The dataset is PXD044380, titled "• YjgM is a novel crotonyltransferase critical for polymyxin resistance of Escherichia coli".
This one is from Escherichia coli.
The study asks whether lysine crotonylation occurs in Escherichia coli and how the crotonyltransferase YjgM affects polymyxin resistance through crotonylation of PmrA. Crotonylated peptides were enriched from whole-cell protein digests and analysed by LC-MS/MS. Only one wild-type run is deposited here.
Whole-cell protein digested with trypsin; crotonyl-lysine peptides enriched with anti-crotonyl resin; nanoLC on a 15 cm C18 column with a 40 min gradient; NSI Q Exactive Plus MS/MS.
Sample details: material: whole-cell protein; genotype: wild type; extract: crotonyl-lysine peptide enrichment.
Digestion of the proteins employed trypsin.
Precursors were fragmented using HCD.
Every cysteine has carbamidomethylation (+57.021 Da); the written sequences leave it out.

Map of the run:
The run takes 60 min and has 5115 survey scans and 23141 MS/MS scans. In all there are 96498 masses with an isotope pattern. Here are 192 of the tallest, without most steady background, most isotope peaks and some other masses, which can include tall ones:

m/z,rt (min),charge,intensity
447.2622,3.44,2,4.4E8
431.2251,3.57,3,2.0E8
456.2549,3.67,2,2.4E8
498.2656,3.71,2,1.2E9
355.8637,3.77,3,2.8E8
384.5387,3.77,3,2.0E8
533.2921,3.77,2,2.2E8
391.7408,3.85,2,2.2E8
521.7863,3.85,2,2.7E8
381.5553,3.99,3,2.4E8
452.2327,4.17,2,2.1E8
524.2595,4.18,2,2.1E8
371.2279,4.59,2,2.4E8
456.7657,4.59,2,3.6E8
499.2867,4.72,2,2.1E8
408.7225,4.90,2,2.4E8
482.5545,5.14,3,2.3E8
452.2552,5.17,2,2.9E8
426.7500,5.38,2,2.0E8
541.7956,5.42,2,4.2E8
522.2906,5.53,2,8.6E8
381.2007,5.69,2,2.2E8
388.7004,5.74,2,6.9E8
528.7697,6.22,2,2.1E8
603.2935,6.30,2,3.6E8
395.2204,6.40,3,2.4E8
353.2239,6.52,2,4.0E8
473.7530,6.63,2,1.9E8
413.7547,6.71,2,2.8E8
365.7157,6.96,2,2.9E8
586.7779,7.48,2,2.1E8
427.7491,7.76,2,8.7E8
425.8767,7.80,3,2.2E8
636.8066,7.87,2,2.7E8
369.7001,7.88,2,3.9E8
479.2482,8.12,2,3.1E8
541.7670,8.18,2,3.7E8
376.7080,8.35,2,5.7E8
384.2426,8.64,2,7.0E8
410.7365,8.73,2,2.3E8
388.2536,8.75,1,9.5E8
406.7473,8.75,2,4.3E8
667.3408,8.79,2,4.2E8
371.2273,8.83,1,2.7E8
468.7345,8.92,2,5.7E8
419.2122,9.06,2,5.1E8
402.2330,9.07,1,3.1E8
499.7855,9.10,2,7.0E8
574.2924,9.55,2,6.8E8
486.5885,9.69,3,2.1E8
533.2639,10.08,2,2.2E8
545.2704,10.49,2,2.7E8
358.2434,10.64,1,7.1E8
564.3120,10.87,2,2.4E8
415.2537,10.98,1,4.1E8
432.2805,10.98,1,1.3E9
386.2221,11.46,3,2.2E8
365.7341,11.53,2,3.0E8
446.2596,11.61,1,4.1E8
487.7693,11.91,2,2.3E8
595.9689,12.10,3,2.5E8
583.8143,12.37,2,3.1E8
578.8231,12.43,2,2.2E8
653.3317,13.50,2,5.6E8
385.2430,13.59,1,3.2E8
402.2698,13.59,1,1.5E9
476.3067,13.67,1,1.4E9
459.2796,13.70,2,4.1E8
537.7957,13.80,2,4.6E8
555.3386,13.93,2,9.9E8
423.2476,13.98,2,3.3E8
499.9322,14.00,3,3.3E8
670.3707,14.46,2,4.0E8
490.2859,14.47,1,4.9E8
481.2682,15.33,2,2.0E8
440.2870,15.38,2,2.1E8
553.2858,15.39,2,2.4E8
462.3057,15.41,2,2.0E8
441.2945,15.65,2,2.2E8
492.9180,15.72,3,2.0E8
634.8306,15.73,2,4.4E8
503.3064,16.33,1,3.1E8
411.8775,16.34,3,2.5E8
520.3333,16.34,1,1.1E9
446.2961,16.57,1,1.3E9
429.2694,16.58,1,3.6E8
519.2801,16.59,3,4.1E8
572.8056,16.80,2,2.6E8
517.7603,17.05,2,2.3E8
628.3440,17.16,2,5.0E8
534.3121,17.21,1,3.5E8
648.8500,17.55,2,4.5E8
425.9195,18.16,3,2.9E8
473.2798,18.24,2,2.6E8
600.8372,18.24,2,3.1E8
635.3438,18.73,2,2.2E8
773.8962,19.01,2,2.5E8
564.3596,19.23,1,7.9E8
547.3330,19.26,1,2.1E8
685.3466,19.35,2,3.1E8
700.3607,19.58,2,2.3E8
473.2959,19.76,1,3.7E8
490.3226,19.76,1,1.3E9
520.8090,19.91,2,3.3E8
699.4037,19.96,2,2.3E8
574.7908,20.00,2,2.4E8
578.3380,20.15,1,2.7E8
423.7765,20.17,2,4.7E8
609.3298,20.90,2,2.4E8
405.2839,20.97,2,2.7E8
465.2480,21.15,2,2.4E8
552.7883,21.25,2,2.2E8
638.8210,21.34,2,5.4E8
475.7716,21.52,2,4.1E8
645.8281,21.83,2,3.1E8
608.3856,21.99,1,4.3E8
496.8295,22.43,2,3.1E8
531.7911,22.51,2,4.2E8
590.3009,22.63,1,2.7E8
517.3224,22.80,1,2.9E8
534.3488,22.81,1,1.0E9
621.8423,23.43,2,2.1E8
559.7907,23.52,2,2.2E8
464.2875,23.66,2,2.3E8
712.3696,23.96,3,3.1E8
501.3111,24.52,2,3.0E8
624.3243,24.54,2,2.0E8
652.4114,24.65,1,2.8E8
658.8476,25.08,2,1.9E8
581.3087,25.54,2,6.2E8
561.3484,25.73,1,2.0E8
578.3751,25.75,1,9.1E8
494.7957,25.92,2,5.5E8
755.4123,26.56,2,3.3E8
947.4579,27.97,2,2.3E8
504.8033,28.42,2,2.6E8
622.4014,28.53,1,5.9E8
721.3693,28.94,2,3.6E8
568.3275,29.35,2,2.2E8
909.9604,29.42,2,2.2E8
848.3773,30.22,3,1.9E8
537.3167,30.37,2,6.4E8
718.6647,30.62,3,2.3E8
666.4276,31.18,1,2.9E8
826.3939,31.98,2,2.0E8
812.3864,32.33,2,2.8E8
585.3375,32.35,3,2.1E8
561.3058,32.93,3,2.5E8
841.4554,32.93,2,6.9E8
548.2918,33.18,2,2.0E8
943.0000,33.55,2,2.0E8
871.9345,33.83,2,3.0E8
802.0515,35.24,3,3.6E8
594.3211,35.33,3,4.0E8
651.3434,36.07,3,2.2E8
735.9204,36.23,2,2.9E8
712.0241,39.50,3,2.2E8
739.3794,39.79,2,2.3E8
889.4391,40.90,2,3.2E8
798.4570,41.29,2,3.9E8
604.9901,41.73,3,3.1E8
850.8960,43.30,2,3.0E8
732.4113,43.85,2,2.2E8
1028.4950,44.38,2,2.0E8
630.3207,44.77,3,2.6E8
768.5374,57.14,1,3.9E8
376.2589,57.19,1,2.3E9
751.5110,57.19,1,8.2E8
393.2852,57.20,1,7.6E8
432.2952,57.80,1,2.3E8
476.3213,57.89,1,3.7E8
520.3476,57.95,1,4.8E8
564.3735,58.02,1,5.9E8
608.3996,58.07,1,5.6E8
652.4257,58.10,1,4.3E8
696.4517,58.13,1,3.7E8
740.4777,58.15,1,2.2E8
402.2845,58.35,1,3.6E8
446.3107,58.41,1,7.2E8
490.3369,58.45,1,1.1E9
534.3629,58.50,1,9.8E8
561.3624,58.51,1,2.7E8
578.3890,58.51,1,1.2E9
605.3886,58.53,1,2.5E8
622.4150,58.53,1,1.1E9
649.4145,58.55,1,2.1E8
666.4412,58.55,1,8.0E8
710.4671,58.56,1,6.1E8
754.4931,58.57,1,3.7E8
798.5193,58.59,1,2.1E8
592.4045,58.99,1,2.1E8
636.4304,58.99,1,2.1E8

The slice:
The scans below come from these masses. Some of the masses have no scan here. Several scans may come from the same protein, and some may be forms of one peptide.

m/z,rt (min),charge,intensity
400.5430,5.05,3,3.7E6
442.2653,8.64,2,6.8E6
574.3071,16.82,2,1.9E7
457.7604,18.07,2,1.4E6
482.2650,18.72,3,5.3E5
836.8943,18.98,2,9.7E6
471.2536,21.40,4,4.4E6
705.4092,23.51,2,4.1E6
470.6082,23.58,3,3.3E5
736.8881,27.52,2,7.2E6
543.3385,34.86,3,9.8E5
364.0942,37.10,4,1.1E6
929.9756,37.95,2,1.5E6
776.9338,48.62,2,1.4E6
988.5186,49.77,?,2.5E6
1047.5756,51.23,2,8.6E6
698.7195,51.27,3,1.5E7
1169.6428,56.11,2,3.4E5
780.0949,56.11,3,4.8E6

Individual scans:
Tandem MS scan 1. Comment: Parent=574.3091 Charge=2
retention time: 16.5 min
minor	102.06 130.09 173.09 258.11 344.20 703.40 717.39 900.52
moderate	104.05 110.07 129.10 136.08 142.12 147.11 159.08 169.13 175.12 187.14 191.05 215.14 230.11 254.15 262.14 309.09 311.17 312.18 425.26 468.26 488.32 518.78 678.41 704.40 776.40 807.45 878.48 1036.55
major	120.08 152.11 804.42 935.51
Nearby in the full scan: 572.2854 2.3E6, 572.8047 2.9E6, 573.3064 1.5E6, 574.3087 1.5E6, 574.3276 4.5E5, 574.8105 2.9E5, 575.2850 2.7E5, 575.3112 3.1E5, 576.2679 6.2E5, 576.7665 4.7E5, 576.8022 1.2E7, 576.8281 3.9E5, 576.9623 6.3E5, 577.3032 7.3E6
Fragment assignments: 120.08 -> imm. F, 175.12 -> y1, 344.20 -> b2, 488.32 -> y4, 717.39 -> y6, 804.42 -> y7
Leading candidate: FK[+68.0262]SNDSLLR, 99%
Source protein: Ras-like GTPase YcjX (ycjX, P76046)

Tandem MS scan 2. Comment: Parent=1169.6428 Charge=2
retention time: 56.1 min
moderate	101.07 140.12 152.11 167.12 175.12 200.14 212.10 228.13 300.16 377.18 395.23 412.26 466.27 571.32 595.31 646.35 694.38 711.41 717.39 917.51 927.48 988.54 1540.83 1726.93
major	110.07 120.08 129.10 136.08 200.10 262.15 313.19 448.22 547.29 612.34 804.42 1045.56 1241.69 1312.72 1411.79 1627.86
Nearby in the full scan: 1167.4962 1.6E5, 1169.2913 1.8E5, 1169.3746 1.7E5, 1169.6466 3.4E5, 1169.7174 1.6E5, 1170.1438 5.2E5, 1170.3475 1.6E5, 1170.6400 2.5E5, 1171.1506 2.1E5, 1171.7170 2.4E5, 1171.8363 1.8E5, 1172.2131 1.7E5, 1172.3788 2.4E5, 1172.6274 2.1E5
Fragment assignments: 101.07 -> a1, 175.12 -> y1, 200.10 -> b2, 262.15 -> y2, 300.16 -> VAE internal, 313.19 -> b3, 377.18 -> y3, 395.23 -> b4-NH3, 412.26 -> b4, 448.22 -> y4, 466.27 -> b5-NH3, 547.29 -> y5, 595.31 -> b6-NH3, 612.34 -> b6, 646.35 -> y6, 694.38 -> b7-NH3, 711.41 -> b7, 717.39 -> y7, 804.42 -> y8, 917.51 -> y9, 927.48 -> b9, 988.54 -> y10, 1045.56 -> y11, 1241.69 -> y12, 1312.72 -> y13, 1411.79 -> y14, 1540.83 -> y15, 1627.86 -> y16, 1726.93 -> y17
Leading candidate: QAIVAEVSEVAK[+68.0262]GALSAVVADSR, 90%
Source protein: Large ribosomal subunit protein uL10 (rplJ, P0A7J5)

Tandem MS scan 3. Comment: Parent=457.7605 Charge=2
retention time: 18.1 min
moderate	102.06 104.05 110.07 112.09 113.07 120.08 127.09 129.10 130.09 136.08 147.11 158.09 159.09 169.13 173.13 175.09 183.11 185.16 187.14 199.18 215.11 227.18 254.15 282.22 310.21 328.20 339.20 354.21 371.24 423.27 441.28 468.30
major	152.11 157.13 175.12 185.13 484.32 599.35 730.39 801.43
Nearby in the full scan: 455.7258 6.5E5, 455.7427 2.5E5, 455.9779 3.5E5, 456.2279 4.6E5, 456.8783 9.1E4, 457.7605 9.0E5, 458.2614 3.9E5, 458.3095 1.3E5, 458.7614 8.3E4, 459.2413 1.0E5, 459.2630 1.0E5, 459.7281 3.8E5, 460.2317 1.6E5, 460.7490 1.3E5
Fragment assignments: 104.05 -> imm. M, 112.09 -> imm. R-NH3, 157.13 -> a2, 158.09 -> y1-NH3, 175.12 -> y1, 185.13 -> b2, 282.22 -> LK[+68.0262]-CO internal, 310.21 -> LK[+68.0262] internal, 354.21 -> y2-NH3, 371.24 -> y2, 484.32 -> y3, 599.35 -> y4, 730.39 -> y5, 801.43 -> y6
Leading candidate: LAMDLK[+68.0262]R, 99%
Source protein: Phosphoribosylformylglycinamidine cyclo-ligase (purM, Q8XAC5)

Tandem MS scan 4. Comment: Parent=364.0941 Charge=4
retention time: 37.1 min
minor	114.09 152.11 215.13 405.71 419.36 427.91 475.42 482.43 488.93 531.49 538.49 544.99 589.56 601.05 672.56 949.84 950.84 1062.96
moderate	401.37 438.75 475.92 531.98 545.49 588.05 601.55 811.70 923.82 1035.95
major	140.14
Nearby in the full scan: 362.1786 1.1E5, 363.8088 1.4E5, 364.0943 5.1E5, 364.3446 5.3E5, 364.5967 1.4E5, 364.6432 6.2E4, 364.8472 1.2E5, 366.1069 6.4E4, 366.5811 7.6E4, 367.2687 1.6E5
Fragment assignments: no ion series assigned
Leading candidate: no peptide assigned

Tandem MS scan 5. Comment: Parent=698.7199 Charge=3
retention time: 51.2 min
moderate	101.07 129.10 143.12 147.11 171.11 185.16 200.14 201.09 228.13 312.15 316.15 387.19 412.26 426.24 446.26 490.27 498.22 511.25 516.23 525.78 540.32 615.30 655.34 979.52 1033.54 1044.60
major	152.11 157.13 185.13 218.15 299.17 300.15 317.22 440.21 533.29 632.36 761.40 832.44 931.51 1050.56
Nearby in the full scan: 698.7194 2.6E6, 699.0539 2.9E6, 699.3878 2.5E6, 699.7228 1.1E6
Fragment assignments: 101.07 -> imm. Q, 129.10 -> y1-H2O, 143.12 -> VA-CO internal, 147.11 -> y1, 157.13 -> a2, 171.11 -> VA internal, 185.13 -> b2, 200.14 -> y2-H2O, 201.09 -> AE internal, 218.15 -> y2, 228.13 -> LN internal, 299.17 -> b3, 312.15 -> DK[+68.0262] internal, 316.15 -> EVS internal, 317.22 -> y3, 387.19 -> AEVS internal, 412.26 -> b4, 426.24 -> b7++, 440.21 -> QDK[+68.0262] internal, 446.26 -> y4, 490.27 -> b8++, 511.25 -> DK[+68.0262]QA internal, 525.78 -> b9++, 533.29 -> y5, 540.32 -> b5, 632.36 -> y6, 655.34 -> b6, 761.40 -> y7, 832.44 -> y8, 931.51 -> y9, 979.52 -> b8, 1033.54 -> b9-NH3, 1044.60 -> y10, 1050.56 -> b9
Leading candidate: ALNLQDK[+68.0262]QAIVAEVSEVAK, 99%
Source protein: Large ribosomal subunit protein uL10 (rplJ, P0A7J5)

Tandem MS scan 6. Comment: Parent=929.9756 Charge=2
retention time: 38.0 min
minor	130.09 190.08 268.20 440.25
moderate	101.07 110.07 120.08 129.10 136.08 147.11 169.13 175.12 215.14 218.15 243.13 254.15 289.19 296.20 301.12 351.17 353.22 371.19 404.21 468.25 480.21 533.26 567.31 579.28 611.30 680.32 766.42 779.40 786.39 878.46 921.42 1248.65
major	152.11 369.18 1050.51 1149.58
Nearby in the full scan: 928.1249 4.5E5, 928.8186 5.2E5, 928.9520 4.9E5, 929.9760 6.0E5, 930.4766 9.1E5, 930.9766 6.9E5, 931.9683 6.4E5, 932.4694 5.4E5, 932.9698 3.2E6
Fragment assignments: 120.08 -> imm. F, 129.10 -> y1-H2O, 130.09 -> y1-NH3, 147.11 -> y1, 215.14 -> a2, 218.15 -> y2, 243.13 -> b2, 254.15 -> GK[+68.0262] internal, 268.20 -> K[+68.0262]V-CO internal, 289.19 -> y3, 296.20 -> K[+68.0262]V internal, 353.22 -> GK[+68.0262]V internal, 369.18 -> N[+0.9840]GK[+68.0262] internal, 371.19 -> VVGD internal, 404.21 -> y4, 468.25 -> N[+0.9840]GK[+68.0262]V internal, 533.26 -> y5, 611.30 -> b5, 680.32 -> y6, 779.40 -> y7, 878.46 -> y8, 1050.51 -> y10, 1149.58 -> y11, 1248.65 -> y12
Leading candidate: LEN[+0.9840]GK[+68.0262]VVGDVVFEDAAK, 90%
Source protein: Bifunctional protein FolD (folD, Q8XCT6)

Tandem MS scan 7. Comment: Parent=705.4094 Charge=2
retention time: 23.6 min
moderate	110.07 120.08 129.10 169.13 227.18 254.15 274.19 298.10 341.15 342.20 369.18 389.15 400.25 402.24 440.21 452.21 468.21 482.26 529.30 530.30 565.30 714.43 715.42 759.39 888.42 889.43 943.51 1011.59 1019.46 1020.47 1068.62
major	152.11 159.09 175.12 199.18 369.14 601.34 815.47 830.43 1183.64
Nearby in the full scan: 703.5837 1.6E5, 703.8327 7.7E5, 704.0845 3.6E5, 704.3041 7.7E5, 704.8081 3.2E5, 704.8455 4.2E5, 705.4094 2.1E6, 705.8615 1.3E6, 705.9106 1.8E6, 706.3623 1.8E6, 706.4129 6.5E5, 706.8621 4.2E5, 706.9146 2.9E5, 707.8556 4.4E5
Fragment assignments: 175.12 -> y1, 199.18 -> a2, 227.18 -> b2, 254.15 -> GK[+68.0262] internal, 274.19 -> y2, 342.20 -> b3, 369.18 -> DGK[+68.0262] internal, 402.24 -> y3, 482.26 -> IDGK[+68.0262] internal, 530.30 -> y4, 601.34 -> y5, 714.43 -> y6, 815.47 -> y7, 1011.59 -> y8, 1068.62 -> y9, 1183.64 -> y10
Leading candidate: IIDGK[+68.0262]TIAQQVR, 99%
Source protein: Bifunctional protein FolD (folD, Q8XCT6)

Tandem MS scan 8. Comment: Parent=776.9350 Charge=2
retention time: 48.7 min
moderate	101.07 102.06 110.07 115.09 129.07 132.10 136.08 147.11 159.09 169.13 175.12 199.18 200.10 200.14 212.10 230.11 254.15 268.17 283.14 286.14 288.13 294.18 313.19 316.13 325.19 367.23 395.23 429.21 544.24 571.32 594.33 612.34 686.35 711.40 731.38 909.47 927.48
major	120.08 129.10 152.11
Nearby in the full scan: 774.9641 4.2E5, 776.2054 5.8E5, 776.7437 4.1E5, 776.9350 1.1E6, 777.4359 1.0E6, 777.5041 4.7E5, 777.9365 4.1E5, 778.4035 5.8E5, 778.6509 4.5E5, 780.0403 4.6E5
Fragment assignments: 101.07 -> a1, 102.06 -> imm. E, 132.10 -> y1, 200.10 -> b2, 313.19 -> b3, 395.23 -> b4-NH3, 594.33 -> b6-H2O, 612.34 -> b6, 711.40 -> b7, 909.47 -> b9-H2O, 927.48 -> b9
Leading candidate: QAIVAEVSEVAK[+68.0262]GAL, 40%
Source protein: Large ribosomal subunit protein uL10 (rplJ, P0A7J5), if the peptide is right

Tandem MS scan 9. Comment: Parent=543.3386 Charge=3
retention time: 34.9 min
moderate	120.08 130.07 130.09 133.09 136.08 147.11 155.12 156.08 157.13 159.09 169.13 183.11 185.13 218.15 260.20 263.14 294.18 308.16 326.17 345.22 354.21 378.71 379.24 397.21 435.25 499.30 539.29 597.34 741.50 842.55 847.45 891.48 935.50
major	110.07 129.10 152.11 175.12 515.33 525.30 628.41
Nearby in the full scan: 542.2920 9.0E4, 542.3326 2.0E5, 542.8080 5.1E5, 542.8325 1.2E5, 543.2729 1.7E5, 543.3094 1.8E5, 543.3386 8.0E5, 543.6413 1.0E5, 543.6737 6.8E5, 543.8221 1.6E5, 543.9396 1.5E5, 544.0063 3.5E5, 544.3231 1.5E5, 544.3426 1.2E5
Fragment assignments: no ion series assigned
Leading candidate: no confident match

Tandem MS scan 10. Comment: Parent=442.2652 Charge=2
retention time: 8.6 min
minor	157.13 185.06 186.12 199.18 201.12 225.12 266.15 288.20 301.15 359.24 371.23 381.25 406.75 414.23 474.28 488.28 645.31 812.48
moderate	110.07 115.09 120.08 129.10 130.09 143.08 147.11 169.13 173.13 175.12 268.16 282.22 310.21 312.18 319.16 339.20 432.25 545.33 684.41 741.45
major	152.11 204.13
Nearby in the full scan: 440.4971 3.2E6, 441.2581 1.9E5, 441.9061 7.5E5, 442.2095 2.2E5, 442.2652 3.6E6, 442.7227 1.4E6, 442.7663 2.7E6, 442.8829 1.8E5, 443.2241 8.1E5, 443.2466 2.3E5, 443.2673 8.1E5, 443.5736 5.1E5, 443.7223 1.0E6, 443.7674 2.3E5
Fragment assignments: 115.09 -> a2, 129.10 -> y1-H2O, 130.09 -> y1-NH3, 143.08 -> b2, 147.11 -> y1, 186.12 -> y2-H2O, 204.13 -> y2, 301.15 -> y3-H2O, 319.16 -> y3, 339.20 -> b3, 371.23 -> y6++, 381.25 -> AK[+68.0262]I internal, 406.75 -> y7++, 414.23 -> y4-H2O, 432.25 -> y4, 545.33 -> y5, 741.45 -> y6, 812.48 -> y7
Leading candidate: AAK[+68.0262]IIDGK, 99%
Source protein: Bifunctional protein FolD (folD, Q8XCT6)

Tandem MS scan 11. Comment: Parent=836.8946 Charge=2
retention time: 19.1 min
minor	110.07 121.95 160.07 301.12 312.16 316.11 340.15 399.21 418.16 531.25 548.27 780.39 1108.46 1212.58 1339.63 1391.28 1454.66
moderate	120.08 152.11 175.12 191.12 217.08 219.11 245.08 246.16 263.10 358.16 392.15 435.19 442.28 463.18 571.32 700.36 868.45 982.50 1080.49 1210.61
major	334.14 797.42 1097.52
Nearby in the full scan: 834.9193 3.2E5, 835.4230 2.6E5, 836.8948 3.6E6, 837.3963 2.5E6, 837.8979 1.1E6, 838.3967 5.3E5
Fragment assignments: no ion series assigned
Leading candidate: unknown

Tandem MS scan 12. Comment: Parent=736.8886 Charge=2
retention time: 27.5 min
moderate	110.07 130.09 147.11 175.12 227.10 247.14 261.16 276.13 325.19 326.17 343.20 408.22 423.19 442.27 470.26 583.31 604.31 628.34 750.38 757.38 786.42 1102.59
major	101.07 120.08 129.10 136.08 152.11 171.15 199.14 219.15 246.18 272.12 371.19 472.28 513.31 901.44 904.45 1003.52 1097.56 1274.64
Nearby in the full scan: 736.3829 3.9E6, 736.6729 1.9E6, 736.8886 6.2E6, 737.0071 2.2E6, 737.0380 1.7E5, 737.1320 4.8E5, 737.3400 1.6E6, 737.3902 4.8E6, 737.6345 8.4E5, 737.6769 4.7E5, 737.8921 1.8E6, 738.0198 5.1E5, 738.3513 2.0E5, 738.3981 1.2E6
Fragment assignments: 120.08 -> imm. F, 171.15 -> a2, 175.12 -> y1, 199.14 -> b2, 219.15 -> VF-CO internal, 247.14 -> VF internal, 272.12 -> VGD internal, 343.20 -> a4, 371.19 -> b4, 470.26 -> b5, 513.31 -> y4, 628.34 -> y5, 757.38 -> y6, 904.45 -> y7, 1003.52 -> y8, 1102.59 -> y9, 1274.64 -> y11
Leading candidate: VVGDVVFEDAAK[+68.0262]R, 99%
Source protein: Bifunctional protein FolD (folD, Q8XCT6)

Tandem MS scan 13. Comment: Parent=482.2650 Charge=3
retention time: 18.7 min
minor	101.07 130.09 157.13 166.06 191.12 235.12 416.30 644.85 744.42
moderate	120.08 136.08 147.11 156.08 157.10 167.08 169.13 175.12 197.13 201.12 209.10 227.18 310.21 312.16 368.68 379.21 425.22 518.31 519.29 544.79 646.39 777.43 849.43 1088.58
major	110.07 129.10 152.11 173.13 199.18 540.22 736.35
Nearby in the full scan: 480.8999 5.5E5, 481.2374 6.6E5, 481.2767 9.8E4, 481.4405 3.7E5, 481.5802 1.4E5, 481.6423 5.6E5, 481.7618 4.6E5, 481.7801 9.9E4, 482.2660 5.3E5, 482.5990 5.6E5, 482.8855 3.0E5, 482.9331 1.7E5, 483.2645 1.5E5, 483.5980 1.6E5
Fragment assignments: 129.10 -> a2, 130.09 -> y1-NH3, 147.11 -> y1, 157.10 -> b2, 416.30 -> y3, 544.79 -> y8++, 644.85 -> y10++, 646.39 -> y5, 777.43 -> y6, 1088.58 -> y8
Leading candidate: GVTVDK[+68.0262]MTELRK, 99%
Source protein: Large ribosomal subunit protein uL10 (rplJ, P0A7J5)

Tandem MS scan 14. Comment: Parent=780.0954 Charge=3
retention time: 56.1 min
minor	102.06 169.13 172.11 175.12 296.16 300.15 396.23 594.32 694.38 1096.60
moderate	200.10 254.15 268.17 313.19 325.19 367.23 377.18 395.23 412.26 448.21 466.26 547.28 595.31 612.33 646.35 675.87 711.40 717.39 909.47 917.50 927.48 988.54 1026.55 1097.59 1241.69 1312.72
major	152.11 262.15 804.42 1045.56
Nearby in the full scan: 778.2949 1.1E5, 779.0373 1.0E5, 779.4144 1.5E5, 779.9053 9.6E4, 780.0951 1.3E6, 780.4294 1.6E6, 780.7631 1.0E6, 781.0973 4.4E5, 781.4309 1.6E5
Same neutral mass as scan 2, in a different charge state and at about the same time. Recurring here: scan 2's y6, y7, y8, y9, y10, y11, y12 and y13.
Fragment assignments: 102.06 -> imm. E, 172.11 -> a2, 175.12 -> y1, 200.10 -> b2, 254.15 -> K[+68.0262]G internal, 262.15 -> y2, 268.17 -> AK[+68.0262] internal, 296.16 -> b3-NH3, 300.15 -> VAE internal, 313.19 -> b3, 325.19 -> AK[+68.0262]G internal, 367.23 -> VAK[+68.0262] internal, 377.18 -> y3, 395.23 -> b4-NH3, 396.23 -> AK[+68.0262]GA internal, 412.26 -> b4, 448.21 -> y4, 466.26 -> b5-NH3, 547.28 -> y5, 594.32 -> b6-H2O, 595.31 -> b6-NH3, 612.33 -> b6, 646.35 -> y6, 675.87 -> b13++, 694.38 -> b7-NH3, 711.40 -> b7, 717.39 -> y7, 804.42 -> y8, 909.47 -> b9-H2O, 917.50 -> y9, 927.48 -> b9, 988.54 -> y10, 1026.55 -> b10, 1045.56 -> y11, 1096.60 -> y22-H2O++, 1097.59 -> b11, 1241.69 -> y12, 1312.72 -> y13
Leading candidate: QAIVAEVSEVAK[+68.0262]GALSAVVADSR, 99%
Source protein: Large ribosomal subunit protein uL10 (rplJ, P0A7J5)

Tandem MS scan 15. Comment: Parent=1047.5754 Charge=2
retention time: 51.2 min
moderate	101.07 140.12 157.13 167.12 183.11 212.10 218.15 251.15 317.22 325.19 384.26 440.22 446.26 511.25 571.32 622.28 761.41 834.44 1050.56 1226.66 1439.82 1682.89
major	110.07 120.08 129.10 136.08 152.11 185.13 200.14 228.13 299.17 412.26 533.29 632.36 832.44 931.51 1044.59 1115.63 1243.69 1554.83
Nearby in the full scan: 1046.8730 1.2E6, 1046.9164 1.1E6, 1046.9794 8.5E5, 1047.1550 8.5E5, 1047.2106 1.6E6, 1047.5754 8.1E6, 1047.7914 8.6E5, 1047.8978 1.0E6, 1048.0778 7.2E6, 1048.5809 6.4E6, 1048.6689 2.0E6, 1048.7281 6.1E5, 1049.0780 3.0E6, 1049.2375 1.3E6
The same neutral mass as scan 5, at another charge and at about the same time. Shared peaks include that scan's y3, y4, y5, y6, y7, y8, y9 and y10.
Fragment assignments: 101.07 -> imm. Q, 129.10 -> y1-H2O, 157.13 -> a2, 167.12 -> b2-H2O, 185.13 -> b2, 200.14 -> y2-H2O, 218.15 -> y2, 228.13 -> LN internal, 299.17 -> b3, 317.22 -> y3, 325.19 -> K[+68.0262]Q internal, 384.26 -> a4, 412.26 -> b4, 440.22 -> QDK[+68.0262] internal, 446.26 -> y4, 511.25 -> DK[+68.0262]QA internal, 533.29 -> y5, 632.36 -> y6, 761.41 -> y7, 832.44 -> y8, 834.44 -> b7-NH3, 931.51 -> y9, 1044.59 -> y10, 1050.56 -> b9, 1115.63 -> y11, 1226.66 -> y12-NH3, 1243.69 -> y12, 1439.82 -> y13, 1554.83 -> y14, 1682.89 -> y15
Leading candidate: ALNLQDK[+68.0262]QAIVAEVSEVAK, 99%
Source protein: Large ribosomal subunit protein uL10 (rplJ, P0A7J5)

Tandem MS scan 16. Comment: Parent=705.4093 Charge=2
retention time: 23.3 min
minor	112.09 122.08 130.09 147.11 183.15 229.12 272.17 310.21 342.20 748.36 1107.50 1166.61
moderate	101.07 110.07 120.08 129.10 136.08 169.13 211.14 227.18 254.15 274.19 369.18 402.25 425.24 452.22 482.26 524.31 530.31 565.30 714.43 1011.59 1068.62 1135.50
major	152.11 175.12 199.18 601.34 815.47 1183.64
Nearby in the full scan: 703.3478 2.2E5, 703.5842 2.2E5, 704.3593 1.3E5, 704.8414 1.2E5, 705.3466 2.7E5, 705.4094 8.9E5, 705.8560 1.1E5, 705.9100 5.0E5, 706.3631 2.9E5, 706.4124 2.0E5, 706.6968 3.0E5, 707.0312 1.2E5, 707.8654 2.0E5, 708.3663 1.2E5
Same precursor as scan 7 and at about the same time. Recurring here: that scan's y3, y4, y5, y6, y7, y8, y9 and y10.
Fragment assignments: 101.07 -> imm. Q, 112.09 -> imm. R-NH3, 175.12 -> y1, 199.18 -> a2, 227.18 -> b2, 229.12 -> ID internal, 254.15 -> GK[+68.0262] internal, 274.19 -> y2, 342.20 -> b3, 369.18 -> DGK[+68.0262] internal, 402.25 -> y3, 482.26 -> IDGK[+68.0262] internal, 530.31 -> y4, 601.34 -> y5, 714.43 -> y6, 815.47 -> y7, 1011.59 -> y8, 1068.62 -> y9, 1166.61 -> y10-NH3, 1183.64 -> y10
Leading candidate: IIDGK[+68.0262]TIAQQVR, 99%
Source protein: Bifunctional protein FolD (folD, Q8XCT6)

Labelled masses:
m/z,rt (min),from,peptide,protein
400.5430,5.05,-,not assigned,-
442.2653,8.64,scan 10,AAK[+68.0262]IIDGK,folD
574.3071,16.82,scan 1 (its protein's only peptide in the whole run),FK[+68.0262]SNDSLLR,ycjX (rests on one peptide)
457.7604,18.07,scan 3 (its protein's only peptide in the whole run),LAMDLK[+68.0262]R,purM (rests on one peptide)
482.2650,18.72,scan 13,GVTVDK[+68.0262]MTELRK,rplJ
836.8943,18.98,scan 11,not assigned,-
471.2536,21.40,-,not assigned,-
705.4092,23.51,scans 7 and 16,IIDGK[+68.0262]TIAQQVR,folD
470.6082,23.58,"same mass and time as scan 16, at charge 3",IIDGK[+68.0262]TIAQQVR,folD
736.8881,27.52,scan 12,VVGDVVFEDAAK[+68.0262]R,folD
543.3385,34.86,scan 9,not assigned,-
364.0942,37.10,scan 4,not assigned,-
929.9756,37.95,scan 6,LEN[+0.9840]GK[+68.0262]VVGDVVFEDAAK,folD
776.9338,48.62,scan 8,QAIVAEVSEVAK[+68.0262]GAL (only a guess),"rplJ, if the peptide is right"
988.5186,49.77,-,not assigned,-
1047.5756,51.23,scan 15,ALNLQDK[+68.0262]QAIVAEVSEVAK,rplJ
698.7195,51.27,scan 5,ALNLQDK[+68.0262]QAIVAEVSEVAK,rplJ
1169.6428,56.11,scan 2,QAIVAEVSEVAK[+68.0262]GALSAVVADSR,rplJ
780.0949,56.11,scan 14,QAIVAEVSEVAK[+68.0262]GALSAVVADSR,rplJ

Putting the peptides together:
- Scans 2, 5, 13, 14 and 15: 3 peptides of Large ribosomal subunit protein uL10 (rplJ, P0A7J5). These scans cover residues 2-43 of its 165 residues. Scan 8 may belong here too.
- Scans 6, 7, 10, 12 and 16: 4 peptides of Bifunctional protein FolD (folD, Q8XCT6). These scans cover residues 2-16 and 235-252 of its 288 residues.